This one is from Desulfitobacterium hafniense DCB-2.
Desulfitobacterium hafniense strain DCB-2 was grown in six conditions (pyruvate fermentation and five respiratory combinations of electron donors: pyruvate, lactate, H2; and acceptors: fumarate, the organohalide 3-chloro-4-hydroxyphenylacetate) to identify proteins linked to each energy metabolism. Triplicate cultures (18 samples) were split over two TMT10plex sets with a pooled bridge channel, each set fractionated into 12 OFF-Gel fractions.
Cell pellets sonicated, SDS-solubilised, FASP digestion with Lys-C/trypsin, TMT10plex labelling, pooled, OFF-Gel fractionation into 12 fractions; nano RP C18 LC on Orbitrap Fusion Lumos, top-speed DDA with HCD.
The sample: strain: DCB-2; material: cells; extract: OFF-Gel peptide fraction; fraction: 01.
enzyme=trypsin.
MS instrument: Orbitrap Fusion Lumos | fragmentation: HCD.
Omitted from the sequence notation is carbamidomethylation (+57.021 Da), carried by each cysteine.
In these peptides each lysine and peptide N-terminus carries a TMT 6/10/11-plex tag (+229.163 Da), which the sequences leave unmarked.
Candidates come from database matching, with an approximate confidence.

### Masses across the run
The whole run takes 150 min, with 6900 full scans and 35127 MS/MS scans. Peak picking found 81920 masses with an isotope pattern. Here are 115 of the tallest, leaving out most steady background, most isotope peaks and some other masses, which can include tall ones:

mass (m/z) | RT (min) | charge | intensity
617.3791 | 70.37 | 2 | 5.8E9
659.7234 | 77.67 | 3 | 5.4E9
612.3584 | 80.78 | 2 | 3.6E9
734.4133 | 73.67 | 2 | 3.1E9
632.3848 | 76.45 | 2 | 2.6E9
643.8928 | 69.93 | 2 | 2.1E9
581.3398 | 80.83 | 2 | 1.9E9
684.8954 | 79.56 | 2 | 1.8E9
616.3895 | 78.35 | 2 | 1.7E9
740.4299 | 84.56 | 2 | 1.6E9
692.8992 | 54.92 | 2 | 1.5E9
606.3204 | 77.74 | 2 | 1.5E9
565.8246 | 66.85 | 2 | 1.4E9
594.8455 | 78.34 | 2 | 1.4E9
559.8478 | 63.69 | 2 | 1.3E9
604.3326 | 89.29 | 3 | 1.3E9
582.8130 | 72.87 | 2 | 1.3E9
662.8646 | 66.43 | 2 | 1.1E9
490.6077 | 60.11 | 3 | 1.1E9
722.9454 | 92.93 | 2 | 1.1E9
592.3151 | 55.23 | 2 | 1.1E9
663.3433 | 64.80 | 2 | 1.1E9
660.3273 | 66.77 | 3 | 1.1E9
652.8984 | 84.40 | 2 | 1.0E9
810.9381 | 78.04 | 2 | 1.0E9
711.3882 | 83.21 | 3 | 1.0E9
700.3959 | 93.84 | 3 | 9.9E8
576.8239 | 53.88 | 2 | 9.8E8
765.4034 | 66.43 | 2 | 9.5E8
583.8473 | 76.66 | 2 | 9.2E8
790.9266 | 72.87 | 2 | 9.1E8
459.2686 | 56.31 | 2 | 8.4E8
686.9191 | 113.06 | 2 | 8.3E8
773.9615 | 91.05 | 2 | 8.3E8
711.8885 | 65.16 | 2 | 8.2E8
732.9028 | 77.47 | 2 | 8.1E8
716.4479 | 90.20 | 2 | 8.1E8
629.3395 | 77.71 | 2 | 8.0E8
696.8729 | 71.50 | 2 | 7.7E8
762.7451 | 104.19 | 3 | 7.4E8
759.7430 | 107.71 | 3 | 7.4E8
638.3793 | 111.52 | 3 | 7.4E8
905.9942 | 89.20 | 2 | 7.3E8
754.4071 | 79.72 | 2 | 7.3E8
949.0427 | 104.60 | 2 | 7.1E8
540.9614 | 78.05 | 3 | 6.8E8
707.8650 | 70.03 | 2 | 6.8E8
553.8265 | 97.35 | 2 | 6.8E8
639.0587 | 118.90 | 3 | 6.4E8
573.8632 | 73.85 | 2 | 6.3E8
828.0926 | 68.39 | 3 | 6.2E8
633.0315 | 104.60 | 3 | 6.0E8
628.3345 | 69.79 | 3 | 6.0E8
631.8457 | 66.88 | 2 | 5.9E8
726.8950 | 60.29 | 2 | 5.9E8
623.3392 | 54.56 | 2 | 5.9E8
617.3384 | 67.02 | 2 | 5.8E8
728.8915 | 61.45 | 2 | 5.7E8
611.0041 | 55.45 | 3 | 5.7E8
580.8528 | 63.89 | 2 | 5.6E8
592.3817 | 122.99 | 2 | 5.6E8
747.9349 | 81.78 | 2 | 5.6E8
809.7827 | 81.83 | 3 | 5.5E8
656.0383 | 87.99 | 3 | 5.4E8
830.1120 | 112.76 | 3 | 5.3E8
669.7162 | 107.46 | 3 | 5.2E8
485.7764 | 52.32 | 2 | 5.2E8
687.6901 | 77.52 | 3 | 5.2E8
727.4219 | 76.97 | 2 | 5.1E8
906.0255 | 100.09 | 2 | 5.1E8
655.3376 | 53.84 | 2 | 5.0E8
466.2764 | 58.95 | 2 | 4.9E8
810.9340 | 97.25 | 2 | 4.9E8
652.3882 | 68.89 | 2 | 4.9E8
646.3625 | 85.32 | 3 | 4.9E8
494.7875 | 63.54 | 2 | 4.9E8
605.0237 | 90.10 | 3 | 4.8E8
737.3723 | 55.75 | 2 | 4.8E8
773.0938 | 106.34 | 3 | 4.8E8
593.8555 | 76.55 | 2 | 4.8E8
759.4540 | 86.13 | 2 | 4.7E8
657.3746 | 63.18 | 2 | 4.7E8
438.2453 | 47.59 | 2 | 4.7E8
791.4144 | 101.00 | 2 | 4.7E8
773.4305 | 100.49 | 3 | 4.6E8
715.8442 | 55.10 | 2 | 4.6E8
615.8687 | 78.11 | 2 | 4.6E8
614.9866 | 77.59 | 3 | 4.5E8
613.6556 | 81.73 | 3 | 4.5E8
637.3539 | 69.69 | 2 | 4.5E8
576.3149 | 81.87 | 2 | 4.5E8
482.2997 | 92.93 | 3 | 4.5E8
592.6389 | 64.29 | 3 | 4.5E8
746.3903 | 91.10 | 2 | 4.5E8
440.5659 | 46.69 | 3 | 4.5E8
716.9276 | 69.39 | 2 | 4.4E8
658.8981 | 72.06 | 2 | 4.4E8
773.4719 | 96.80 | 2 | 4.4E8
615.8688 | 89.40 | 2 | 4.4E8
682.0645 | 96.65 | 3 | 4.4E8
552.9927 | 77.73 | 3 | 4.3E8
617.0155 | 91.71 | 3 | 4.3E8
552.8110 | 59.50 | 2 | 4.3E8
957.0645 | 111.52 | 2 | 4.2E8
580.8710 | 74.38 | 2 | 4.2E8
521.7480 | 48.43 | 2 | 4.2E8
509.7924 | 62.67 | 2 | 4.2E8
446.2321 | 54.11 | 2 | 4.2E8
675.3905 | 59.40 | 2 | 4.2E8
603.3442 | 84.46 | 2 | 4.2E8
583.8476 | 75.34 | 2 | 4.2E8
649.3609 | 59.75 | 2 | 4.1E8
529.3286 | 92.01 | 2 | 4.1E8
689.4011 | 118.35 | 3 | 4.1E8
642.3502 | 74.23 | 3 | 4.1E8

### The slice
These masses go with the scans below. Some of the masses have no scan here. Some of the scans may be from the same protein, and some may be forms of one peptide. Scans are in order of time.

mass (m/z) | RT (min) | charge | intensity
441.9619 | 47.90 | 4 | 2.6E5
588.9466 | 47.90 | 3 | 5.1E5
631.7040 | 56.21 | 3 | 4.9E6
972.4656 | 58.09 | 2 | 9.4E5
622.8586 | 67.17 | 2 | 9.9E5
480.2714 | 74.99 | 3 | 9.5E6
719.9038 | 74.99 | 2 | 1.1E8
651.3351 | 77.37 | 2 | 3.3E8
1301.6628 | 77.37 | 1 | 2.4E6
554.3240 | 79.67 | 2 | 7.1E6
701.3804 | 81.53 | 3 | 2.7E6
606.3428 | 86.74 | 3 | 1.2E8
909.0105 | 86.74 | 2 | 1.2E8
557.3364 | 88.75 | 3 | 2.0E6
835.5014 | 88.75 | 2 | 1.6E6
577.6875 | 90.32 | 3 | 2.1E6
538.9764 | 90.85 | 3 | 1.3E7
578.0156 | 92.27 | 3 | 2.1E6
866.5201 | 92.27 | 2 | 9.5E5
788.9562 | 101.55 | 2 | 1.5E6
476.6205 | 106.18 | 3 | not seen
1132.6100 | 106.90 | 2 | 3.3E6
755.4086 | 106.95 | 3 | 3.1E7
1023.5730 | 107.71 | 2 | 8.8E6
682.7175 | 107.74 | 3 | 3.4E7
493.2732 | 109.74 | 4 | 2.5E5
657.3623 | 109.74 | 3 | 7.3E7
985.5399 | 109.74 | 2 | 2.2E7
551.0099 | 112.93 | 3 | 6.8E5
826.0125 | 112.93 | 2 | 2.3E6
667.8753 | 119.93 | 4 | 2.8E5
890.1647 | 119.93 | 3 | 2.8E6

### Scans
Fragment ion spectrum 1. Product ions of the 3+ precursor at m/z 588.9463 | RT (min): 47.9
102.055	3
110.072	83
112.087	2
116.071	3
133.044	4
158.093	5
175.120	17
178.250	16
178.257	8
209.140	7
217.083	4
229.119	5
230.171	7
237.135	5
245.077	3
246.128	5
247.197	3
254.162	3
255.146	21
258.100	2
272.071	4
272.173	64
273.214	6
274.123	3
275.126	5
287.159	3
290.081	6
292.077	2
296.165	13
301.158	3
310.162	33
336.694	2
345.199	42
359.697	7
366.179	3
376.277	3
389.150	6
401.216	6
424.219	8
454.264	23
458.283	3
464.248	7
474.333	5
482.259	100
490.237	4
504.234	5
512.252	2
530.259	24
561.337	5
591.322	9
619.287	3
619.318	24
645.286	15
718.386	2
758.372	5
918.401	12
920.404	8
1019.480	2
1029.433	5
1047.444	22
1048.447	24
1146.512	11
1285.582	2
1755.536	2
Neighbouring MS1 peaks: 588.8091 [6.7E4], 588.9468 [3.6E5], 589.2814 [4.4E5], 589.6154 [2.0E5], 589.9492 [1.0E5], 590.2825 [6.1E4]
Top candidate: DHHVECIDEEPR
Estimated confidence: 99%
Annotation: 102.055 -> Imm-E | 110.072 -> Imm-H | 112.087 -> Imm-R-NH3 | 133.044 -> Imm-C(cam) | 158.093 -> y1-NH3 | 175.120 -> y1 | 209.140 -> internal HV-CO | 217.083 -> internal DE-CO | 229.119 -> internal VE | 230.171 -> tag ion | 237.135 -> internal HV | 245.077 -> internal DE | 246.128 -> internal CI-CO | 254.162 -> y2-H2O | 255.146 -> y2-NH3 | 272.071 -> internal EC-H2O | 272.173 -> y2 | 274.123 -> internal CI | 275.126 -> internal HH | 290.081 -> internal EC | 301.158 -> b3-H2O 2+ | 310.162 -> b3 2+ | 345.199 -> b1 | 359.697 -> b4 2+ | 366.179 -> internal HVE | 389.150 -> internal VEC | 401.216 -> y3 | 424.219 -> b5 2+ | 454.264 -> a2 | 464.248 -> b2-H2O | 482.259 -> b2 | 504.234 -> b6 2+ | 512.252 -> y4-H2O | 530.259 -> y4 | 591.322 -> a3 | 619.318 -> b3 | 645.286 -> y5 | 718.386 -> b4 | 758.372 -> y6 | 918.401 -> y7 | 1029.433 -> y8-H2O | 1047.444 -> y8 | 1048.447 -> y8 M+1 | 1146.512 -> y9

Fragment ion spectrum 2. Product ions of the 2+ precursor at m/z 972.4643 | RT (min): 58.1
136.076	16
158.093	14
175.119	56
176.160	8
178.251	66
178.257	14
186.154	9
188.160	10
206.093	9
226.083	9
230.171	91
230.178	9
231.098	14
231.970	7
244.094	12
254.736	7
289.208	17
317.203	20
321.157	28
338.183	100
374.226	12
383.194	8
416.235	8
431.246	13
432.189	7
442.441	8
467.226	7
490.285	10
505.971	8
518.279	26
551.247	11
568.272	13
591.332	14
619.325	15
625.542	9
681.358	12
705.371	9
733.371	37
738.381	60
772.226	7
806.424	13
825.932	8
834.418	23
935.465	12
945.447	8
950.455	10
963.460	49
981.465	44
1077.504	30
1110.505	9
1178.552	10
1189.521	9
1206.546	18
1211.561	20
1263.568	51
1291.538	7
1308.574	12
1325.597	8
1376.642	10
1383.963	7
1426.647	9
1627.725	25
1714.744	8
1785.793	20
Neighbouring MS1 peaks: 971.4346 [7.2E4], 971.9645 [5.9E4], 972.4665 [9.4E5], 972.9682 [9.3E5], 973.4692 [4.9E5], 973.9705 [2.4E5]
Top candidate: SGGSTNTENEGITEYR
Estimated confidence: 99%
Annotation: 136.076 -> Imm-Y | 158.093 -> y1-NH3 | 175.119 -> y1 | 226.083 -> internal EN-H2O | 230.171 -> tag ion | 231.098 -> internal TE | 244.094 -> internal EN | 289.208 -> a1 | 317.203 -> b1 | 321.157 -> y2-NH3 | 338.183 -> y2 | 374.226 -> b2 | 431.246 -> b3 | 467.226 -> y3 | 490.285 -> a4 | 518.279 -> b4 | 551.247 -> y4-NH3 | 568.272 -> y4 | 591.332 -> a5 | 619.325 -> b5 | 681.358 -> y5 | 705.371 -> a6 | 733.371 -> b6 | 738.381 -> y6 | 806.424 -> a7 | 834.418 -> b7 | 935.465 -> a8 | 945.447 -> b8-H2O | 963.460 -> b8 | 981.465 -> y8 | 1077.504 -> b9 | 1110.505 -> y9 | 1178.552 -> a10 | 1189.521 -> b10-NH3 | 1206.546 -> b10 | 1211.561 -> y10 | 1263.568 -> b11 | 1308.574 -> y11-NH3 | 1325.597 -> y11 | 1376.642 -> b12 | 1426.647 -> y12 | 1627.725 -> y15

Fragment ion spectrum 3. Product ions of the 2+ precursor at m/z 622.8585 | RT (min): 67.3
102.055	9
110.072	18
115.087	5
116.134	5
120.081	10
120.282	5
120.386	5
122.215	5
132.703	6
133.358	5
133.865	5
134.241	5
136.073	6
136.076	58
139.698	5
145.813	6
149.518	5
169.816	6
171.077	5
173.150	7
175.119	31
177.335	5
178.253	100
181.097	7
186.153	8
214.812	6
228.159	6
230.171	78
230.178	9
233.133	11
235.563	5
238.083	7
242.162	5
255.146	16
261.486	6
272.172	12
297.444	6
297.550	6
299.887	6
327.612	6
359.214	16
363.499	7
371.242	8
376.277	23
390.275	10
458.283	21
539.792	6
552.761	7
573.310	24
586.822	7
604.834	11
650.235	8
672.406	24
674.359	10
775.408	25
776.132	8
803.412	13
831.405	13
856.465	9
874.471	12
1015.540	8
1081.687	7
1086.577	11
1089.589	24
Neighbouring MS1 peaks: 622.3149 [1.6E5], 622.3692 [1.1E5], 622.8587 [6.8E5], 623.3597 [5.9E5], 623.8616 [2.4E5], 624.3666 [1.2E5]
Top candidate: EVDTTVVPR
Estimated confidence: 99%
Annotation: 102.055 -> Imm-E | 175.119 -> y1 | 230.171 -> tag ion | 255.146 -> y2-NH3 | 272.172 -> y2 | 359.214 -> b1 | 371.242 -> y3 | 458.283 -> b2 | 573.310 -> b3 | 672.406 -> y6 | 674.359 -> b4 | 775.408 -> b5 | 856.465 -> b6-H2O | 874.471 -> b6

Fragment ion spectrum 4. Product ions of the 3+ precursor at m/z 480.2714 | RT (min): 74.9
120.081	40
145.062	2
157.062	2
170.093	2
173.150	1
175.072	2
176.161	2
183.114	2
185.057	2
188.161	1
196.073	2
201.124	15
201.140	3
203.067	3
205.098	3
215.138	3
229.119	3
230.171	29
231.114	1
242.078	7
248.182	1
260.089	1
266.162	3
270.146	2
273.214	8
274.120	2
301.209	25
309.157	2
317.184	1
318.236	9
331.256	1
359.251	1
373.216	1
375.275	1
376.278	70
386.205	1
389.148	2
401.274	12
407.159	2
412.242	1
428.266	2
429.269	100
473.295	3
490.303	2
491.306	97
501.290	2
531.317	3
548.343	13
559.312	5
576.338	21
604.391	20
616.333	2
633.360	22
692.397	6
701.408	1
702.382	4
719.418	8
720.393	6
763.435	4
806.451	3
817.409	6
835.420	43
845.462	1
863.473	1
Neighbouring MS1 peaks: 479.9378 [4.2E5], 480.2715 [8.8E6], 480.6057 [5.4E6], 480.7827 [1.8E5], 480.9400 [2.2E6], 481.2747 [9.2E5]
Top candidate: AQFGSDLDK
Estimated confidence: 99%
Annotation: 120.081 -> Imm-F | 145.062 -> internal GS | 175.072 -> internal SD-CO | 185.057 -> internal SD-H2O | 201.124 -> internal DL-CO | 203.067 -> internal SD | 205.098 -> internal FG | 229.119 -> internal DL | 230.171 -> tag ion | 242.078 -> internal GSD-H2O | 260.089 -> internal GSD | 273.214 -> a1 | 301.209 -> b1 | 359.251 -> y1-NH3 | 376.278 -> y1 | 401.274 -> a2 | 407.159 -> internal FGSD | 412.242 -> b2-NH3 | 429.269 -> b2 | 473.295 -> y2-H2O | 491.306 -> y2 | 548.343 -> a3 | 559.312 -> b3-NH3 | 576.338 -> b3 | 604.391 -> y3 | 616.333 -> b4-NH3 | 633.360 -> b4 | 692.397 -> a5 | 701.408 -> y4-H2O | 702.382 -> b5-H2O | 719.418 -> y4 | 720.393 -> b5 | 806.451 -> y5 | 817.409 -> b6-H2O | 835.420 -> b6 | 845.462 -> y6-H2O | 863.473 -> y6

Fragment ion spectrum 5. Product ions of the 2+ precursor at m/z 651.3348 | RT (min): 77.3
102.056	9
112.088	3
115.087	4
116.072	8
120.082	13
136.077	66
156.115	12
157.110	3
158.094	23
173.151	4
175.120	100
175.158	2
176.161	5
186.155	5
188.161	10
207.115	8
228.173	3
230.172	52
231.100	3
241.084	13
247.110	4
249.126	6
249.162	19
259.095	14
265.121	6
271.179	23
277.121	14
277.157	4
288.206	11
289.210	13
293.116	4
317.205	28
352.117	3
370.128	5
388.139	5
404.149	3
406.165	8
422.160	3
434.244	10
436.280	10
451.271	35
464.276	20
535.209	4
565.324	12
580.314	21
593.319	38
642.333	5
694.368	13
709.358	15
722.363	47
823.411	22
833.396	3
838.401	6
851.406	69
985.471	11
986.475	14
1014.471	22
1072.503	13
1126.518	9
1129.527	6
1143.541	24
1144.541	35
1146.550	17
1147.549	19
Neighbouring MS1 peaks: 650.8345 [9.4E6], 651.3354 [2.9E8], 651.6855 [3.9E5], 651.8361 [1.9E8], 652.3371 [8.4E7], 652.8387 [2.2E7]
Top candidate: SFEEEYLR
Estimated confidence: 99%
Annotation: 102.056 -> Imm-E | 112.088 -> Imm-R-NH3 | 120.082 -> Imm-F | 136.077 -> Imm-Y | 157.110 -> y1-H2O | 158.094 -> y1-NH3 | 175.120 -> y1 | 230.172 -> tag ion | 231.100 -> internal EE-CO | 241.084 -> internal EE-H2O | 249.126 -> internal FE-CO | 249.162 -> internal YL-CO | 259.095 -> internal EE | 265.121 -> internal EY-CO | 271.179 -> y2-NH3 | 277.121 -> internal FE | 277.157 -> internal YL | 288.206 -> y2 | 289.210 -> a1 | 293.116 -> internal EY | 317.205 -> b1 | 370.128 -> internal EEE-H2O | 388.139 -> internal EEE | 404.149 -> internal EEY-H2O | 406.165 -> internal FEE | 422.160 -> internal EEY | 434.244 -> y3-NH3 | 436.280 -> a2 | 451.271 -> y3 | 464.276 -> b2 | 535.209 -> internal FEEE | 565.324 -> a3 | 580.314 -> y4 | 593.319 -> b3 | 642.333 -> p-H2O 2+ | 694.368 -> a4 | 709.358 -> y5 | 722.363 -> b4 | 823.411 -> a5 | 833.396 -> b5-H2O | 838.401 -> y6 | 851.406 -> b5 | 985.471 -> y7 | 986.475 -> a6 | 1014.471 -> b6

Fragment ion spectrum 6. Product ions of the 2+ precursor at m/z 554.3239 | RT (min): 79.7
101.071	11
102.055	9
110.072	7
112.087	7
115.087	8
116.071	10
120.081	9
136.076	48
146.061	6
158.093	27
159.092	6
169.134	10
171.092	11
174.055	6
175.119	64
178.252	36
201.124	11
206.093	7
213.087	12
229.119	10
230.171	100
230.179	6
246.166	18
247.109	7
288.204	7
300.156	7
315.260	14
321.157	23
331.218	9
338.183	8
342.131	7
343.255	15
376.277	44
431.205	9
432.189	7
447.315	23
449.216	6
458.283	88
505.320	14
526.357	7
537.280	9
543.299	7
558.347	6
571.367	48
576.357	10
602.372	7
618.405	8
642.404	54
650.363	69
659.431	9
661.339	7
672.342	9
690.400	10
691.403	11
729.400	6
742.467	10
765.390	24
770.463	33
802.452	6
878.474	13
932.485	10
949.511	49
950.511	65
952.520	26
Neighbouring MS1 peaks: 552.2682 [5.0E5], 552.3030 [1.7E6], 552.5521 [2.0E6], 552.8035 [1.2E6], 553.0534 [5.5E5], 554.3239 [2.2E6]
Top candidate: LDLAQYR
Estimated confidence: 99%
Annotation: 101.071 -> Imm-Q | 112.087 -> Imm-R-NH3 | 136.076 -> Imm-Y | 158.093 -> y1-NH3 | 175.119 -> y1 | 201.124 -> internal DL-CO | 229.119 -> internal DL | 230.171 -> tag ion | 300.156 -> internal DLA | 315.260 -> a1 | 321.157 -> y2-NH3 | 338.183 -> y2 | 343.255 -> b1 | 449.216 -> y3-NH3 | 458.283 -> b2 | 537.280 -> y4 | 571.367 -> b3 | 642.404 -> b4 | 650.363 -> y5 | 742.467 -> a5 | 765.390 -> y6 | 770.463 -> b5

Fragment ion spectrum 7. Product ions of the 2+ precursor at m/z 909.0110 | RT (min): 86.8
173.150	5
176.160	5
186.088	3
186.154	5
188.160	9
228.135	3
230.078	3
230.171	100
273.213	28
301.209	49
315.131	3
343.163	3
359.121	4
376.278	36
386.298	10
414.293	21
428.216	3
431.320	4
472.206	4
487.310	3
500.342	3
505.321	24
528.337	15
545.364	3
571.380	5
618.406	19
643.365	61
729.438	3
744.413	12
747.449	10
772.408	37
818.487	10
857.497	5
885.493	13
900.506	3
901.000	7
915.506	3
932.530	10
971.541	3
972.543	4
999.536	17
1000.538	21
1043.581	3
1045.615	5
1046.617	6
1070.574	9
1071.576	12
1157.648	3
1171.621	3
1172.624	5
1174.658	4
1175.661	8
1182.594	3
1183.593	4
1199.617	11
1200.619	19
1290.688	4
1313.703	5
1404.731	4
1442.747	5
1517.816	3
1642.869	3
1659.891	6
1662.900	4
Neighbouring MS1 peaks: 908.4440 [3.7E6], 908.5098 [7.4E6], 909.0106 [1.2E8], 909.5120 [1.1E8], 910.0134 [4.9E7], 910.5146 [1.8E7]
Top candidate: ALNDELNAEIEK
Estimated confidence: 99%
Annotation: 186.088 -> internal NA | 228.135 -> internal LN | 230.078 -> internal ND | 230.171 -> tag ion | 273.213 -> a1 | 301.209 -> b1 | 315.131 -> internal NAE | 343.163 -> internal LND | 359.121 -> internal NDE | 376.278 -> y1 | 386.298 -> a2 | 414.293 -> b2 | 428.216 -> internal ELNA | 472.206 -> internal LNDE | 487.310 -> y2-H2O | 500.342 -> a3 | 505.321 -> y2 | 528.337 -> b3 | 618.406 -> y3 | 643.365 -> b4 | 729.438 -> y4-H2O | 744.413 -> a5 | 747.449 -> y4 | 772.408 -> b5 | 818.487 -> y5 | 857.497 -> a6 | 885.493 -> b6 | 900.506 -> p-NH3 2+ | 915.506 -> y6-NH3 | 932.530 -> y6 | 971.541 -> a7 | 972.543 -> a7 M+1 | 999.536 -> b7 | 1000.538 -> b7 M+1 | 1045.615 -> y7 | 1046.617 -> y7 M+1 | 1070.574 -> b8 | 1071.576 -> b8 M+1 | 1171.621 -> a9 | 1174.658 -> y8 | 1182.594 -> b9-NH3 | 1183.593 -> b9-NH3 M+1 | 1199.617 -> b9

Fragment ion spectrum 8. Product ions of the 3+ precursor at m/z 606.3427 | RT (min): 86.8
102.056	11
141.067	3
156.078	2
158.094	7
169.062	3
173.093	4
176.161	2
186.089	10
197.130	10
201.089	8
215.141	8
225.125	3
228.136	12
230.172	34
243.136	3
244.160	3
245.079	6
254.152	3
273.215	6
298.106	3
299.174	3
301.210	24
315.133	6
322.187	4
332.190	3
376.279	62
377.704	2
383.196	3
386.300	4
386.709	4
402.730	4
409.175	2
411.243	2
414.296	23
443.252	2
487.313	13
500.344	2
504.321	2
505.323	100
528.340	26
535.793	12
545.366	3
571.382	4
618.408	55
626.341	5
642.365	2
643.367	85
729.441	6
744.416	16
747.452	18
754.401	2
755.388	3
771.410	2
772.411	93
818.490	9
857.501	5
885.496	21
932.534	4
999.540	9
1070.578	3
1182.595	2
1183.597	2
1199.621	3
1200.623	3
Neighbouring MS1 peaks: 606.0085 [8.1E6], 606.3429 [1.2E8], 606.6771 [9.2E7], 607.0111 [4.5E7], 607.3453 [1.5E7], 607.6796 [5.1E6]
The same neutral mass as scan 7, in a different charge state and at about the same time. The peaks in common include scan 7's b8, b9, y1, y2, y3, y4, y5 and y6.
Top candidate: ALNDELNAEIEK
Estimated confidence: 99%
Annotation: 102.056 -> Imm-E | 158.094 -> internal NA-CO | 173.093 -> internal AE-CO | 186.089 -> internal NA | 201.089 -> internal AE | 215.141 -> internal EL-CO | 225.125 -> internal EL-H2O | 228.136 -> internal LN | 230.172 -> tag ion | 243.136 -> internal EL | 244.160 -> y2-H2O 2+ | 245.079 -> internal DE | 273.215 -> a1 | 299.174 -> internal LNA | 301.210 -> b1 | 315.133 -> internal NAE | 376.279 -> y1 | 386.300 -> a2 | 414.296 -> b2 | 487.313 -> y2-H2O | 500.344 -> a3 | 505.323 -> y2 | 528.340 -> b3 | 618.408 -> y3 | 626.341 -> b4-NH3 | 643.367 -> b4 | 729.441 -> y4-H2O | 744.416 -> a5 | 747.452 -> y4 | 754.401 -> b5-H2O | 755.388 -> b5-NH3 | 772.411 -> b5 | 818.490 -> y5 | 857.501 -> a6 | 885.496 -> b6 | 932.534 -> y6 | 999.540 -> b7 | 1070.578 -> b8 | 1182.595 -> b9-NH3 | 1183.597 -> b9-NH3 M+1 | 1199.621 -> b9 | 1200.623 -> b9 M+1

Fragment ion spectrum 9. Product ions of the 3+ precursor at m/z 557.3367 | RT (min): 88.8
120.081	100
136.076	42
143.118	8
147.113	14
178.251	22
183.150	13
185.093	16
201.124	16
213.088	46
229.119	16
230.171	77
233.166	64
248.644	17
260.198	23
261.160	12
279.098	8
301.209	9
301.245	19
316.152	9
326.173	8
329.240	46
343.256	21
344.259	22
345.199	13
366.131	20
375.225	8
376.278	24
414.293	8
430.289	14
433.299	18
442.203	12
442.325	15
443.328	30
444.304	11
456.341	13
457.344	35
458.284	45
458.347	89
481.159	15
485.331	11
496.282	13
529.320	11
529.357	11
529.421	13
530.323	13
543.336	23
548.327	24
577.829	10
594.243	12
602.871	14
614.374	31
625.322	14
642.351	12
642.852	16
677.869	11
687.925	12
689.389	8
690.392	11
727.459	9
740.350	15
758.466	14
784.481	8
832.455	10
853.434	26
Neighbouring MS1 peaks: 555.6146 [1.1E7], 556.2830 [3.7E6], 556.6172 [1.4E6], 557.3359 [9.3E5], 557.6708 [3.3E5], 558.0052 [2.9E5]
Top candidate: VVN(deam)ALGQPIDGK
Estimated confidence: 98%
Annotation: 230.171 -> tag ion | 301.245 -> a1 | 329.240 -> b1 | 376.278 -> y1 | 433.299 -> y2 | 543.336 -> b3 | 548.327 -> y3 | 614.374 -> b4 | 727.459 -> b5 | 758.466 -> y5 | 784.481 -> b6

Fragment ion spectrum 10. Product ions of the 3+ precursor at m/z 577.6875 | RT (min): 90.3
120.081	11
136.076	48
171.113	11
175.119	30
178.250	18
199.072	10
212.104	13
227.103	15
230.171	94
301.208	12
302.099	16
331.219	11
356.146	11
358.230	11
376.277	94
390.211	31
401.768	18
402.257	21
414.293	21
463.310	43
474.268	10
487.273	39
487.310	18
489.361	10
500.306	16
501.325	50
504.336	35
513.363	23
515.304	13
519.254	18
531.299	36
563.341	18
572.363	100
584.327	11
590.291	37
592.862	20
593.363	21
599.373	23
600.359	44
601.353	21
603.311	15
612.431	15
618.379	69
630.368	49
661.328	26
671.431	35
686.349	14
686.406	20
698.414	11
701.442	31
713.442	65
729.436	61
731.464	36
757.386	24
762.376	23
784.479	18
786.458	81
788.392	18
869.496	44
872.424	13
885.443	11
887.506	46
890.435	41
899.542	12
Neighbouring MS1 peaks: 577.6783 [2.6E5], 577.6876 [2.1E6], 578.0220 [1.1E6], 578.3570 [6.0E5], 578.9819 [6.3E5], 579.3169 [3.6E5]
Top candidate: TAVAVDTIINQK
Estimated confidence: 99%
Annotation: 230.171 -> tag ion | 331.219 -> b1 | 376.277 -> y1 | 402.257 -> b2 | 487.310 -> y2-NH3 | 501.325 -> b3 | 504.336 -> y2 | 572.363 -> b4 | 601.353 -> y3-NH3 | 618.379 -> y3 | 671.431 -> b5 | 731.464 -> y4 | 786.458 -> b6 | 869.496 -> b7-H2O | 887.506 -> b7

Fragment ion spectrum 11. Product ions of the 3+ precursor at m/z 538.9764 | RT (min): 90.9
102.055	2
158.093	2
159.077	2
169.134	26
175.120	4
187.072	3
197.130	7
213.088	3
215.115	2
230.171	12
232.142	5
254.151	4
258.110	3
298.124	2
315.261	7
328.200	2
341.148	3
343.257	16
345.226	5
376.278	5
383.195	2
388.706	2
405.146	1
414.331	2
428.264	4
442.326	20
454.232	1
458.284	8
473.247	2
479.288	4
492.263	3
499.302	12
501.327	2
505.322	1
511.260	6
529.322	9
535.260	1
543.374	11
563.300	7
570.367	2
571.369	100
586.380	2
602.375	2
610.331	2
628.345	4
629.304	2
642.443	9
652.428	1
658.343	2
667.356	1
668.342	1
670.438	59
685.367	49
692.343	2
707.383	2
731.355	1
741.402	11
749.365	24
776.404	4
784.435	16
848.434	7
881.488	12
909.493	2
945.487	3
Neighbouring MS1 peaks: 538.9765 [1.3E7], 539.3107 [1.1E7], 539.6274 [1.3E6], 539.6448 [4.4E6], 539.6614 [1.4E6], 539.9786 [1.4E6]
Top candidate: IVEVPVGEAM(ox)IGR
Estimated confidence: 99%
Annotation: 102.055 -> Imm-E | 158.093 -> y1-NH3 | 159.077 -> internal GE-CO | 169.134 -> internal VP-CO | 175.120 -> y1 | 187.072 -> internal GE | 197.130 -> internal VP | 215.115 -> y2-NH3 | 230.171 -> tag ion | 232.142 -> y2 | 254.151 -> internal PVG | 258.110 -> internal GEA | 315.261 -> a1 | 328.200 -> y3-NH3 | 343.257 -> b1 | 345.226 -> y3 | 383.195 -> internal PVGE | 405.146 -> internal GEAM(ox) | 414.331 -> a2 | 428.264 -> y4-CH4SO | 442.326 -> b2 | 454.232 -> internal PVGEA | 473.247 -> y9 2+ | 492.263 -> y4 | 499.302 -> y5-CH4SO | 543.374 -> a3 | 563.300 -> y5 | 571.369 -> b3 | 628.345 -> y6-CH4SO | 642.443 -> a4 | 652.428 -> b4-H2O | 670.438 -> b4 | 685.367 -> y7-CH4SO | 692.343 -> y6 | 731.355 -> y7-H2O | 749.365 -> y7 | 784.435 -> y8-CH4SO | 848.434 -> y8 | 881.488 -> y9-CH4SO | 945.487 -> y9

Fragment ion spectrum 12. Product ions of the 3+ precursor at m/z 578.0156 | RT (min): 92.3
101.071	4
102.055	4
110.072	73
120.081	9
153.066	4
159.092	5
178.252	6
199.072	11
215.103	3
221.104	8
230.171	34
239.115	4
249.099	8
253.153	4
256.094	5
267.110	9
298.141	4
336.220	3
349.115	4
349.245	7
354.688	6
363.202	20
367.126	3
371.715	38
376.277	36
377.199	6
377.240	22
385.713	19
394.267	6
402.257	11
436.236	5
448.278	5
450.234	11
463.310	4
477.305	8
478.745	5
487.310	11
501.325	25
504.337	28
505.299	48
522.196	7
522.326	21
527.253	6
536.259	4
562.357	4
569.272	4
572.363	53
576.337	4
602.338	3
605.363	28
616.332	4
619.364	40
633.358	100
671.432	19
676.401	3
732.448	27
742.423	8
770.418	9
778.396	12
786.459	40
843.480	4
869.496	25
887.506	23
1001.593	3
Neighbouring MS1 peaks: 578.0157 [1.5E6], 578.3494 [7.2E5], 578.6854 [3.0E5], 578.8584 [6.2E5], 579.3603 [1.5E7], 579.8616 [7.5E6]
Relative to scan 10, this peptide measures about 0.98 Da heavier. Shared peaks include that scan's b2, b3, b4, b5, b6, b7, y1 and y2. Moved by the same mass: scan 10's y3 to 619.364, y4 to 732.448.
Top candidate: TAVAVDTIIN(deam)QK
Estimated confidence: 98%
Annotation: 101.071 -> Imm-Q | 230.171 -> tag ion | 376.277 -> y1 | 402.257 -> b2 | 487.310 -> y2-NH3 | 501.325 -> b3 | 504.337 -> y2 | 572.363 -> b4 | 602.338 -> y3-NH3 | 619.364 -> y3 | 671.432 -> b5 | 732.448 -> y4 | 786.459 -> b6 | 869.496 -> b7-H2O | 887.506 -> b7

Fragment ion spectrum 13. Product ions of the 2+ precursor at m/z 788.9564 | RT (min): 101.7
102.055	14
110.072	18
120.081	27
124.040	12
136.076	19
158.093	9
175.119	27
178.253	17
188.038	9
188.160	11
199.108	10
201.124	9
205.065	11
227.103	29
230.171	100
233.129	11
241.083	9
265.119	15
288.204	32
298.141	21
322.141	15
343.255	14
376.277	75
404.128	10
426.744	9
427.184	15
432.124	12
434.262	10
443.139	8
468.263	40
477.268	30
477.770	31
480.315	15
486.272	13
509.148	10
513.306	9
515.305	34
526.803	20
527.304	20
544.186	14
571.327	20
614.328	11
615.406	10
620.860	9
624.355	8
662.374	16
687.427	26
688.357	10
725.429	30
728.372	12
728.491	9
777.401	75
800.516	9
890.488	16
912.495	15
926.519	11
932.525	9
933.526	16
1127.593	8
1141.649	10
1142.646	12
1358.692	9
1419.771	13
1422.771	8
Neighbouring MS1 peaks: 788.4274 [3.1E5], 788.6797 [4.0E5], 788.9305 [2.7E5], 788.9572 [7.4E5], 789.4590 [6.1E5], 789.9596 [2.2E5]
Top candidate: GFLDDIPVDK
Estimated confidence: 98%
Annotation: 120.081 -> Imm-F | 230.171 -> tag ion | 376.277 -> y1 | 434.262 -> b2 | 662.374 -> b4 | 687.427 -> y4 | 777.401 -> b5 | 800.516 -> y5 | 890.488 -> b6

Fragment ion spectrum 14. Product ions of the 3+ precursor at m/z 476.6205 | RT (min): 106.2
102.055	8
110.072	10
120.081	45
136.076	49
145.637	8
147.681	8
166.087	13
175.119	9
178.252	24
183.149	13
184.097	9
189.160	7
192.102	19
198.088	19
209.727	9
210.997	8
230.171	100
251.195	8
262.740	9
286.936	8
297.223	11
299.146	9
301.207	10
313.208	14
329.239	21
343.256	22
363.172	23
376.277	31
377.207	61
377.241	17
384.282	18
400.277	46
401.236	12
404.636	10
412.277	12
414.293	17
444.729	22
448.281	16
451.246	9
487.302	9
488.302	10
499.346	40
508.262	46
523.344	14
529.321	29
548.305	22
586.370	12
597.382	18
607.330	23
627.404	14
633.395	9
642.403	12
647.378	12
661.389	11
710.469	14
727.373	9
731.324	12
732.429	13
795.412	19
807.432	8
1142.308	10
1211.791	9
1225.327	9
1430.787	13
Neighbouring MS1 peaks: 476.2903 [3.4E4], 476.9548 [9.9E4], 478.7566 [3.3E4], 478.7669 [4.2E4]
Top candidate: ALDIAEVLAQR
Estimated confidence: 90%
Annotation: 102.055 -> Imm-E | 175.119 -> y1 | 230.171 -> tag ion | 301.207 -> b1 | 414.293 -> b2 | 487.302 -> y4 | 529.321 -> b3 | 586.370 -> y5 | 642.403 -> b4

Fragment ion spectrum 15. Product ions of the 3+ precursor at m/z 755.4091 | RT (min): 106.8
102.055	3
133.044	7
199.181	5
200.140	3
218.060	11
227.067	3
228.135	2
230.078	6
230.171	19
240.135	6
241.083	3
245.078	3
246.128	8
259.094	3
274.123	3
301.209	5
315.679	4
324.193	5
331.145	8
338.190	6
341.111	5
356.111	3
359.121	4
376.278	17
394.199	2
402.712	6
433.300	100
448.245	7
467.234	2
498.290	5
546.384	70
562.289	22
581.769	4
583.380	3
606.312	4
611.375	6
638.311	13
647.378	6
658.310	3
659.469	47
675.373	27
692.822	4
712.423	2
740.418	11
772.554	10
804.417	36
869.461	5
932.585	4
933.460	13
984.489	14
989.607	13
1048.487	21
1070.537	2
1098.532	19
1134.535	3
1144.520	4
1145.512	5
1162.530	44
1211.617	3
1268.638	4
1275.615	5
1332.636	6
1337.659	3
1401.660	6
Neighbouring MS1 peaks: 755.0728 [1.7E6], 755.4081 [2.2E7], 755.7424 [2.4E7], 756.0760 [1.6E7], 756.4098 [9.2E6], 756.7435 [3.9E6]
Top candidate: AM(ox)NLEEDNIGCIILGK
Estimated confidence: 99%
Annotation: 102.055 -> Imm-E | 133.044 -> Imm-C(cam) | 200.140 -> internal NL-CO | 218.060 -> internal GC | 227.067 -> internal ED-H2O | 228.135 -> internal NL | 230.078 -> internal DN | 230.171 -> tag ion | 241.083 -> internal EE-H2O | 245.078 -> internal ED | 246.128 -> internal CI-CO | 259.094 -> internal EE | 274.123 -> internal CI | 301.209 -> b1 | 331.145 -> internal IGC | 341.111 -> internal EDN-H2O | 359.121 -> internal EDN | 376.278 -> y1 | 433.300 -> y2 | 448.245 -> b2 | 498.290 -> b3-CH4SO | 546.384 -> y3 | 562.289 -> b3 | 611.375 -> b4-CH4SO | 647.378 -> a4 | 659.469 -> y4 | 675.373 -> b4 | 740.418 -> b5-CH4SO | 772.554 -> y5 | 804.417 -> b5 | 869.461 -> b6-CH4SO | 932.585 -> y6 | 933.460 -> b6 | 984.489 -> b7-CH4SO | 989.607 -> y7 | 1048.487 -> b7 | 1098.532 -> b8-CH4SO | 1134.535 -> a8 | 1144.520 -> b8-H2O | 1145.512 -> b8-NH3 | 1162.530 -> b8 | 1211.617 -> b9-CH4SO | 1268.638 -> b10-CH4SO | 1275.615 -> b9 | 1332.636 -> b10

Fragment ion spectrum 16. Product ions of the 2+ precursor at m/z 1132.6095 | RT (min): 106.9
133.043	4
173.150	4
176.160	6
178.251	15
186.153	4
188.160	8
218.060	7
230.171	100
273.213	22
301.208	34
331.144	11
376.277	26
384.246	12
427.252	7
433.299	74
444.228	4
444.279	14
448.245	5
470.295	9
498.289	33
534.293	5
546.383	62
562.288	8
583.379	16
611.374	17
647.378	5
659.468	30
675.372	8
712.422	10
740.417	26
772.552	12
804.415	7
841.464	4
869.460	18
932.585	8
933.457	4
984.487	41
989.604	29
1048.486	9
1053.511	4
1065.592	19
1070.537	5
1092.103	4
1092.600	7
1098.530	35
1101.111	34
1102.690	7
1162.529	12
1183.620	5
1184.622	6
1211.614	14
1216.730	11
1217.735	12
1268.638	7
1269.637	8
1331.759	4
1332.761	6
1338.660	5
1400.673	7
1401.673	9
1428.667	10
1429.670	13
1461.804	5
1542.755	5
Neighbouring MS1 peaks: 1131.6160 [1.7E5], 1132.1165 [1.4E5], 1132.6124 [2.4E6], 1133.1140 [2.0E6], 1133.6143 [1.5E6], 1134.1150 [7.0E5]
Same neutral mass as scan 15, in a different charge state and at about the same time. Recurring here: scan 15's b8, y1, y2, y3, y4, y5, y6 and y7.
Top candidate: AM(ox)NLEEDNIGCIILGK
Estimated confidence: 99%
Annotation: 133.043 -> Imm-C(cam) | 230.171 -> tag ion | 273.213 -> a1 | 301.208 -> b1 | 331.144 -> internal IGC | 376.277 -> y1 | 384.246 -> b2-CH4SO | 433.299 -> y2 | 444.228 -> internal IGCI | 448.245 -> b2 | 498.289 -> b3-CH4SO | 534.293 -> a3 | 546.383 -> y3 | 562.288 -> b3 | 611.374 -> b4-CH4SO | 647.378 -> a4 | 659.468 -> y4 | 675.372 -> b4 | 740.417 -> b5-CH4SO | 772.552 -> y5 | 804.415 -> b5 | 869.460 -> b6-CH4SO | 932.585 -> y6 | 933.457 -> b6 | 984.487 -> b7-CH4SO | 989.604 -> y7 | 1048.486 -> b7 | 1098.530 -> b8-CH4SO | 1102.690 -> y8 | 1162.529 -> b8 | 1211.614 -> b9-CH4SO | 1216.730 -> y9 | 1217.735 -> y9 M+1 | 1268.638 -> b10-CH4SO | 1269.637 -> b10-CH4SO M+1 | 1331.759 -> y10 | 1332.761 -> y10 M+1 | 1428.667 -> b11-CH4SO | 1429.670 -> b11-CH4SO M+1

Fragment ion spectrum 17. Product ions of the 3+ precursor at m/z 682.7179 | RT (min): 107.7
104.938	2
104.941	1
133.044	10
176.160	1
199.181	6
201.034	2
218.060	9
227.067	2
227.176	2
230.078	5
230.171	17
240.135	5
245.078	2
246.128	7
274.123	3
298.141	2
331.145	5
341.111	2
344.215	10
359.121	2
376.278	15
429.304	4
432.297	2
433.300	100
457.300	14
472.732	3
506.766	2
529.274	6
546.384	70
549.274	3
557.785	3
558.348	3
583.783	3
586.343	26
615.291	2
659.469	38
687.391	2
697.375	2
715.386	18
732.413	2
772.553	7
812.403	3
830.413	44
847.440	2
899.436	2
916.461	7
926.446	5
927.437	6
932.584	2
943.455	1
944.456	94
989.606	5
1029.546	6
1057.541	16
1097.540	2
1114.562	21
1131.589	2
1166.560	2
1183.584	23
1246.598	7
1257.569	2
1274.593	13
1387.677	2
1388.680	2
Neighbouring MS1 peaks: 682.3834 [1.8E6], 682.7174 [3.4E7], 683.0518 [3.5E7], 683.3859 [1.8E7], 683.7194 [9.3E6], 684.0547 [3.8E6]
Compared with scan 16, the neutral mass is about 218.07 Da lighter. Shared peaks include scan 16's y1, y2, y3, y4, y5, y6 and y7. Shifted by that mass: scan 16's b3 to 344.215 (b1 here), b4 to 457.300 (b2 here), b5 to 586.343 (b3 here), b6 to 715.386 (b4 here), b7 to 830.413 (b5 here).
Top candidate: NLEEDNIGCIILGK
Estimated confidence: 99%
Annotation: 133.044 -> Imm-C(cam) | 199.181 -> internal II-CO | 218.060 -> internal GC | 227.067 -> internal ED-H2O | 227.176 -> internal II | 230.078 -> internal DN | 230.171 -> tag ion | 245.078 -> internal ED | 246.128 -> internal CI-CO | 274.123 -> internal CI | 331.145 -> internal IGC | 341.111 -> internal EDN-H2O | 344.215 -> b1 | 359.121 -> internal EDN | 376.278 -> y1 | 429.304 -> a2 | 433.300 -> y2 | 457.300 -> b2 | 546.384 -> y3 | 558.348 -> a3 | 586.343 -> b3 | 659.469 -> y4 | 687.391 -> a4 | 697.375 -> b4-H2O | 715.386 -> b4 | 772.553 -> y5 | 812.403 -> b5-H2O | 830.413 -> b5 | 916.461 -> a6 | 926.446 -> b6-H2O | 927.437 -> b6-NH3 | 932.584 -> y6 | 944.456 -> b6 | 989.606 -> y7 | 1029.546 -> a7 | 1057.541 -> b7 | 1097.540 -> b8-NH3 | 1114.562 -> b8 | 1246.598 -> a9 | 1257.569 -> b9-NH3 | 1274.593 -> b9 | 1387.677 -> b10 | 1388.680 -> b10 M+1

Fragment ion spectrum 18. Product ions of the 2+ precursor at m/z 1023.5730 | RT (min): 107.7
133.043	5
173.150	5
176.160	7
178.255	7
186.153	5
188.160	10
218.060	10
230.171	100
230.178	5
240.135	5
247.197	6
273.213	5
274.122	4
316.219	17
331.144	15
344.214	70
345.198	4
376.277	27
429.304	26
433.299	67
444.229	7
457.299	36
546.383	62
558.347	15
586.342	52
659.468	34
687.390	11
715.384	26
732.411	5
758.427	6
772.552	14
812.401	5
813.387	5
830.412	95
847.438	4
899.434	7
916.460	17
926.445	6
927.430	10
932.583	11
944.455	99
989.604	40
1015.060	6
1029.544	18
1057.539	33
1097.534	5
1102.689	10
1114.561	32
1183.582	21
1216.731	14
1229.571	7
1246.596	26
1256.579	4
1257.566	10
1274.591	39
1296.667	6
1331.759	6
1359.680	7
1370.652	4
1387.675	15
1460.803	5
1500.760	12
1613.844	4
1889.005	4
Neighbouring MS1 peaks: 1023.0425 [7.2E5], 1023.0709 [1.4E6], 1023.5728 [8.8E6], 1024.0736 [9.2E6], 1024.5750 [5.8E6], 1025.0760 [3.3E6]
Same neutral mass as scan 17, at another charge and at about the same time. Shared peaks include that scan's b10, y1, y2, y3, y4, y5, y6 and y7.
Top candidate: NLEEDNIGCIILGK
Estimated confidence: 99%
Annotation: 133.043 -> Imm-C(cam) | 218.060 -> internal GC | 230.171 -> tag ion | 274.122 -> internal CI | 316.219 -> a1 | 331.144 -> internal IGC | 344.214 -> b1 | 376.277 -> y1 | 429.304 -> a2 | 433.299 -> y2 | 444.229 -> internal IGCI | 457.299 -> b2 | 546.383 -> y3 | 558.347 -> a3 | 586.342 -> b3 | 659.468 -> y4 | 687.390 -> a4 | 715.384 -> b4 | 772.552 -> y5 | 812.401 -> b5-H2O | 813.387 -> b5-NH3 | 830.412 -> b5 | 916.460 -> a6 | 926.445 -> b6-H2O | 927.430 -> b6-NH3 | 932.583 -> y6 | 944.455 -> b6 | 989.604 -> y7 | 1015.060 -> p-NH3 2+ | 1029.544 -> a7 | 1057.539 -> b7 | 1097.534 -> b8-NH3 | 1102.689 -> y8 | 1114.561 -> b8 | 1216.731 -> y9 | 1246.596 -> a9 | 1256.579 -> b9-H2O | 1257.566 -> b9-NH3 | 1274.591 -> b9 | 1331.759 -> y10 | 1359.680 -> a10 | 1370.652 -> b10-NH3 | 1387.675 -> b10 | 1460.803 -> y11 | 1500.760 -> b11 | 1613.844 -> b12

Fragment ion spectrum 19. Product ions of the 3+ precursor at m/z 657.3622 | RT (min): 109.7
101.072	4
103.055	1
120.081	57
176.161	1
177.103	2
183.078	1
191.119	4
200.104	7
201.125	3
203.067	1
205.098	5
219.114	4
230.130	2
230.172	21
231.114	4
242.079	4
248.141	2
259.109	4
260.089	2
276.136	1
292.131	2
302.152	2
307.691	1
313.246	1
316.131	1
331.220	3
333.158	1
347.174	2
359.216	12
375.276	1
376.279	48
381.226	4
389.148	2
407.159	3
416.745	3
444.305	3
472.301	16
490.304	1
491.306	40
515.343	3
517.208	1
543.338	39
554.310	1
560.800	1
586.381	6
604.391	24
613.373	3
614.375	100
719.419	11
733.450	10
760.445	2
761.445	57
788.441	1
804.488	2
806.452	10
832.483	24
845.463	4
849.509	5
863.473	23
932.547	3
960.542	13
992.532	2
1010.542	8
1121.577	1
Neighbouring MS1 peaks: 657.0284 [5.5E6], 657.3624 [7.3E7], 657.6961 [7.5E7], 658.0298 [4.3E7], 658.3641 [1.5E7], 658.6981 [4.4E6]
Against scan 4, this peptide measures about 531.27 Da heavier. Recurring here: scan 4's y1, y2, y3, y4, y5 and y6. Moved by the same mass: scan 4's b1 to 832.483 (b6 here), b2 to 960.542 (b7 here).
Top candidate: ELAAFAQFGSDLDK
Estimated confidence: 99%
Annotation: 101.072 -> Imm-Q | 120.081 -> Imm-F | 177.103 -> internal FG-CO | 191.119 -> internal AF-CO | 200.104 -> internal AQ | 203.067 -> internal SD | 205.098 -> internal FG | 219.114 -> internal AF | 230.172 -> tag ion | 242.079 -> internal GSD-H2O | 248.141 -> internal QF-CO | 260.089 -> internal GSD | 276.136 -> internal QF | 292.131 -> internal FGS | 331.220 -> a1 | 333.158 -> internal QFG | 347.174 -> internal FAQ | 359.216 -> b1 | 376.279 -> y1 | 407.159 -> internal FGSD | 444.305 -> a2 | 472.301 -> b2 | 491.306 -> y2 | 515.343 -> a3 | 543.338 -> b3 | 560.800 -> y8-H2O 2+ | 586.381 -> y3-H2O | 604.391 -> y3 | 614.375 -> b4 | 719.419 -> y4 | 733.450 -> a5 | 761.445 -> b5 | 788.441 -> y5-H2O | 804.488 -> a6 | 806.452 -> y5 | 832.483 -> b6 | 845.463 -> y6-H2O | 863.473 -> y6 | 932.547 -> a7 | 960.542 -> b7 | 992.532 -> y7-H2O | 1010.542 -> y7 | 1121.577 -> y8-NH3

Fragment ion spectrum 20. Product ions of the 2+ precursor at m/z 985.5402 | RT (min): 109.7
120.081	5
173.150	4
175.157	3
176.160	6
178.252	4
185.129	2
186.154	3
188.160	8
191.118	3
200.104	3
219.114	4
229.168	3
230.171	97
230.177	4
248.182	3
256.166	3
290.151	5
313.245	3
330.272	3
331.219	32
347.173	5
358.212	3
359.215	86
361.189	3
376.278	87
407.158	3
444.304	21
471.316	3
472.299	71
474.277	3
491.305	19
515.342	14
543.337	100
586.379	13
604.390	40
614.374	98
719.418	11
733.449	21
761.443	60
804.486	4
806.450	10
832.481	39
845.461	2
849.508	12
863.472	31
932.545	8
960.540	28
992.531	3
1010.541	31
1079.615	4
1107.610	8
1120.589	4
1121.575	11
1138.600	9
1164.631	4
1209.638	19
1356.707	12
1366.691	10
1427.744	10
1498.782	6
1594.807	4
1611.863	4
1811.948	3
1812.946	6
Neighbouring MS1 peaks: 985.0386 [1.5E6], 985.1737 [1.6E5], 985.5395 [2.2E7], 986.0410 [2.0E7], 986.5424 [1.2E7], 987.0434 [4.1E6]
The same neutral mass as scan 19, in a different charge state and at about the same time. Recurring here: scan 19's b7, y1, y2, y3, y4, y5, y6 and y7.
Top candidate: ELAAFAQFGSDLDK
Estimated confidence: 99%
Annotation: 120.081 -> Imm-F | 185.129 -> internal LA | 191.118 -> internal AF-CO | 200.104 -> internal AQ | 219.114 -> internal AF | 230.171 -> tag ion | 256.166 -> internal LAA | 290.151 -> internal AAF | 331.219 -> a1 | 347.173 -> internal FAQ | 359.215 -> b1 | 361.189 -> internal AAFA | 376.278 -> y1 | 407.158 -> internal FGSD | 444.304 -> a2 | 472.299 -> b2 | 474.277 -> y2-NH3 | 491.305 -> y2 | 515.342 -> a3 | 543.337 -> b3 | 586.379 -> y3-H2O | 604.390 -> y3 | 614.374 -> b4 | 719.418 -> y4 | 733.449 -> a5 | 761.443 -> b5 | 804.486 -> a6 | 806.450 -> y5 | 832.481 -> b6 | 845.461 -> y6-H2O | 863.472 -> y6 | 932.545 -> a7 | 960.540 -> b7 | 992.531 -> y7-H2O | 1010.541 -> y7 | 1079.615 -> a8 | 1107.610 -> b8 | 1120.589 -> y8-H2O | 1121.575 -> y8-NH3 | 1138.600 -> y8 | 1164.631 -> b9 | 1209.638 -> y9 | 1356.707 -> y10 | 1366.691 -> b11 | 1427.744 -> y11 | 1498.782 -> y12 | 1594.807 -> b13 | 1611.863 -> y13

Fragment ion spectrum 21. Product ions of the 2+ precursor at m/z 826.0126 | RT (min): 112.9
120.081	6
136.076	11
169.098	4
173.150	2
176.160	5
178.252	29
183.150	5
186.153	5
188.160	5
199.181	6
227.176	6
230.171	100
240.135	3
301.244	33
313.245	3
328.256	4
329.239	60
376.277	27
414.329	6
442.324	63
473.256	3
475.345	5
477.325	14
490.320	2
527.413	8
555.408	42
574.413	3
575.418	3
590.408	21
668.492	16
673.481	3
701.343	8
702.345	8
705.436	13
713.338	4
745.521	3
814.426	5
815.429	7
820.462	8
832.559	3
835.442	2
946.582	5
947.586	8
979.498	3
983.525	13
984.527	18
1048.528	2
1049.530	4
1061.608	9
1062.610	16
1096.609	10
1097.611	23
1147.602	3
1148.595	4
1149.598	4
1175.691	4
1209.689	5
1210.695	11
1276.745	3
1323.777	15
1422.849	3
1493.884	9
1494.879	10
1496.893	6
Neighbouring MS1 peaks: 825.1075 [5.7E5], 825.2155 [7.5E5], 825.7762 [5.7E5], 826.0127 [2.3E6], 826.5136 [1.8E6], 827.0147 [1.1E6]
Top candidate: VLIIYDDLTK
Estimated confidence: 99%
Annotation: 136.076 -> Imm-Y | 199.181 -> internal LI-CO | 227.176 -> internal LI | 230.171 -> tag ion | 301.244 -> a1 | 329.239 -> b1 | 376.277 -> y1 | 414.329 -> a2 | 442.324 -> b2 | 477.325 -> y2 | 527.413 -> a3 | 555.408 -> b3 | 590.408 -> y3 | 668.492 -> b4 | 705.436 -> y4 | 820.462 -> y5 | 946.582 -> b6 | 983.525 -> y6 | 1061.608 -> b7 | 1096.609 -> y7 | 1209.689 -> y8

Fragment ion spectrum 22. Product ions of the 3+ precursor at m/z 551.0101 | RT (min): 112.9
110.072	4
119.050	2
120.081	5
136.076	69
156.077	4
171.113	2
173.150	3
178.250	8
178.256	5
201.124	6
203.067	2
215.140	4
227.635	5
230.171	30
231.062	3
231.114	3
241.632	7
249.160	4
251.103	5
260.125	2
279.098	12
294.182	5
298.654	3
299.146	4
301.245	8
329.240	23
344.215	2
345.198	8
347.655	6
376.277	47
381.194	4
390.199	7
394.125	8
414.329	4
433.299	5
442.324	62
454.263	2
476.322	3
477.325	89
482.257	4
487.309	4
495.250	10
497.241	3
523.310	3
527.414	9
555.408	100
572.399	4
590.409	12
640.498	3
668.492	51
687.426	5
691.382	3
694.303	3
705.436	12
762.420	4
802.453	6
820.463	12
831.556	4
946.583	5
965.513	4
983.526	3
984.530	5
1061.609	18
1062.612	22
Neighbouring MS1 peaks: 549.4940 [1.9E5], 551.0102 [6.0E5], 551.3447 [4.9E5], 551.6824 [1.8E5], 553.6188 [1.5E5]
The same neutral mass as scan 21, in a different charge state and at about the same time. The peaks in common include scan 21's b6, b7, y1, y2, y3, y4, y5 and y6.
Top candidate: VLIIYDDLTK
Estimated confidence: 99%
Annotation: 136.076 -> Imm-Y | 203.067 -> internal DD-CO | 215.140 -> internal LT | 230.171 -> tag ion | 231.062 -> internal DD | 251.103 -> internal YD-CO | 279.098 -> internal YD | 301.245 -> a1 | 329.240 -> b1 | 344.215 -> y4-H2O 2+ | 376.277 -> y1 | 394.125 -> internal YDD | 414.329 -> a2 | 442.324 -> b2 | 477.325 -> y2 | 527.414 -> a3 | 555.408 -> b3 | 572.399 -> y3-H2O | 590.409 -> y3 | 640.498 -> a4 | 668.492 -> b4 | 687.426 -> y4-H2O | 705.436 -> y4 | 802.453 -> y5-H2O | 820.463 -> y5 | 831.556 -> b5 | 946.583 -> b6 | 965.513 -> y6-H2O | 983.526 -> y6 | 1061.609 -> b7 | 1062.612 -> b7 M+1

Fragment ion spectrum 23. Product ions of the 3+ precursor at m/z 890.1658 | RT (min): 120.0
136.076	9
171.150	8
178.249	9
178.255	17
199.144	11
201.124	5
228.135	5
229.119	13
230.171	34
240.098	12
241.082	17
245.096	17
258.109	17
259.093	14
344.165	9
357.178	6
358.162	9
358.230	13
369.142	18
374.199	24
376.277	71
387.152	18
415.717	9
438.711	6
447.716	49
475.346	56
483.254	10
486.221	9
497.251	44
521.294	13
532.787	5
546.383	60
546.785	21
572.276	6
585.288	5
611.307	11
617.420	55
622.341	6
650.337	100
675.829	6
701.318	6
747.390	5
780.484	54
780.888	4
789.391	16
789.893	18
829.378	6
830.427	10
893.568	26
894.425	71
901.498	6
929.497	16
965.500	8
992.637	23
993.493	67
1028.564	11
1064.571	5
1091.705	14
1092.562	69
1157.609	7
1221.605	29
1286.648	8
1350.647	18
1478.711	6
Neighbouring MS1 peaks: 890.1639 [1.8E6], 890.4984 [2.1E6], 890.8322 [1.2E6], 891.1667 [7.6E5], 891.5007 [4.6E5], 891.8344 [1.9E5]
Top candidate: QYEPM(ox)VVEEQVVVLYAAVK
Estimated confidence: 99%
Annotation: 136.076 -> Imm-Y | 171.150 -> internal VV-CO | 199.144 -> internal VV | 201.124 -> internal VE-CO | 228.135 -> internal QV | 229.119 -> internal VE | 230.171 -> tag ion | 240.098 -> internal EQ-H2O | 241.082 -> internal EE-H2O | 245.096 -> internal PM(ox) | 258.109 -> internal EQ | 259.093 -> internal EE | 344.165 -> internal PM(ox)V | 357.178 -> internal EQV | 358.162 -> internal VEE | 358.230 -> b1 | 369.142 -> internal EEQ-H2O | 376.277 -> y1 | 387.152 -> internal EEQ | 475.346 -> y2 | 486.221 -> internal VEEQ | 521.294 -> b2 | 546.383 -> y3 | 572.276 -> internal PM(ox)VVE | 617.420 -> y4 | 622.341 -> a3 | 650.337 -> b3 | 701.318 -> internal PM(ox)VVEE | 747.390 -> b4 | 780.484 -> y5 | 830.427 -> b5-CH4SO | 893.568 -> y6 | 894.425 -> b5 | 929.497 -> b6-CH4SO | 965.500 -> a6 | 992.637 -> y7 | 993.493 -> b6 | 1028.564 -> b7-CH4SO | 1064.571 -> a7 | 1091.705 -> y8 | 1092.562 -> b7 | 1157.609 -> b8-CH4SO | 1221.605 -> b8 | 1286.648 -> b9-CH4SO | 1350.647 -> b9 | 1478.711 -> b10

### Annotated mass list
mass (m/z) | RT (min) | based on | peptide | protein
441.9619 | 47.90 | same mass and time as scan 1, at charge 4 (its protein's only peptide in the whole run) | DHHVECIDEEPR | Glyoxalase/bleomycin resistance protein/dioxygenase (B8G272) (rests on one peptide)
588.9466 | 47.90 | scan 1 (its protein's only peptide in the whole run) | DHHVECIDEEPR | Glyoxalase/bleomycin resistance protein/dioxygenase (B8G272) (rests on one peptide)
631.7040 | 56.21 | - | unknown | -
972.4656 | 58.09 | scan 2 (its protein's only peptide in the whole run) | SGGSTNTENEGITEYR | Uncharacterized protein (B8FYG1) (rests on one peptide)
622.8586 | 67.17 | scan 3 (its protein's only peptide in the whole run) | EVDTTVVPR | Sigma54 specific transcriptional regulator, Fis family (B8FYT3) (rests on one peptide)
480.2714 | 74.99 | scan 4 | AQFGSDLDK | atpA
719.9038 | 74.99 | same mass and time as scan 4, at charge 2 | AQFGSDLDK | atpA
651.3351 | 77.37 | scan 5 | SFEEEYLR | atpA
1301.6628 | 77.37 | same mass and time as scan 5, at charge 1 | SFEEEYLR | atpA
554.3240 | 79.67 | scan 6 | LDLAQYR | atpA
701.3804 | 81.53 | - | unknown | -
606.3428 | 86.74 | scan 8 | ALNDELNAEIEK | atpA
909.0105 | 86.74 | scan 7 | ALNDELNAEIEK | atpA
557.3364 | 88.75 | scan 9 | VVN(deam)ALGQPIDGK | atpA
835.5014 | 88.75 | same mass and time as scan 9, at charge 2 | VVN(deam)ALGQPIDGK | atpA
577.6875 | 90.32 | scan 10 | TAVAVDTIINQK | atpA
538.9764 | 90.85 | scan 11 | IVEVPVGEAM(ox)IGR | atpA
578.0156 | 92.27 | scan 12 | TAVAVDTIIN(deam)QK | atpA
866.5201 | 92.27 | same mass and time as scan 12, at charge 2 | TAVAVDTIIN(deam)QK | atpA
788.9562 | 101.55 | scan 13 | GFLDDIPVDK | atpA
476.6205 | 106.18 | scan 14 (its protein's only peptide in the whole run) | ALDIAEVLAQR | 4Fe-4S ferredoxin-type domain-containing protein (B8FWN1) (rests on one peptide)
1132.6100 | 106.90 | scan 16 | AM(ox)NLEEDNIGCIILGK | atpA
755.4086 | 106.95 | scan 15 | AM(ox)NLEEDNIGCIILGK | atpA
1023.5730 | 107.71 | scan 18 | NLEEDNIGCIILGK | atpA
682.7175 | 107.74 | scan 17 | NLEEDNIGCIILGK | atpA
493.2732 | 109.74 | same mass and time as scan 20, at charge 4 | ELAAFAQFGSDLDK | atpA
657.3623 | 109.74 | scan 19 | ELAAFAQFGSDLDK | atpA
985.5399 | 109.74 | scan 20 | ELAAFAQFGSDLDK | atpA
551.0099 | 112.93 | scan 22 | VLIIYDDLTK | atpA
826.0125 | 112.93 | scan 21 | VLIIYDDLTK | atpA
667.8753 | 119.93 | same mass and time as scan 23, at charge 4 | QYEPM(ox)VVEEQVVVLYAAVK | atpA
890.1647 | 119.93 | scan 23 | QYEPM(ox)VVEEQVVVLYAAVK | atpA

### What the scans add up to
- Scans 4, 5, 6, 7, 8, 9, 10, 11, 12, 13, 15, 16, 17, 18, 19, 20, 21, 22 and 23: 13 peptides of ATP synthase subunit alpha (atpA, B8FZ36). These scans cover residues 63-78, 94-118, 176-187, 256-265, 384-404, 424-452, 455-462 and 480-491 of its 502 residues.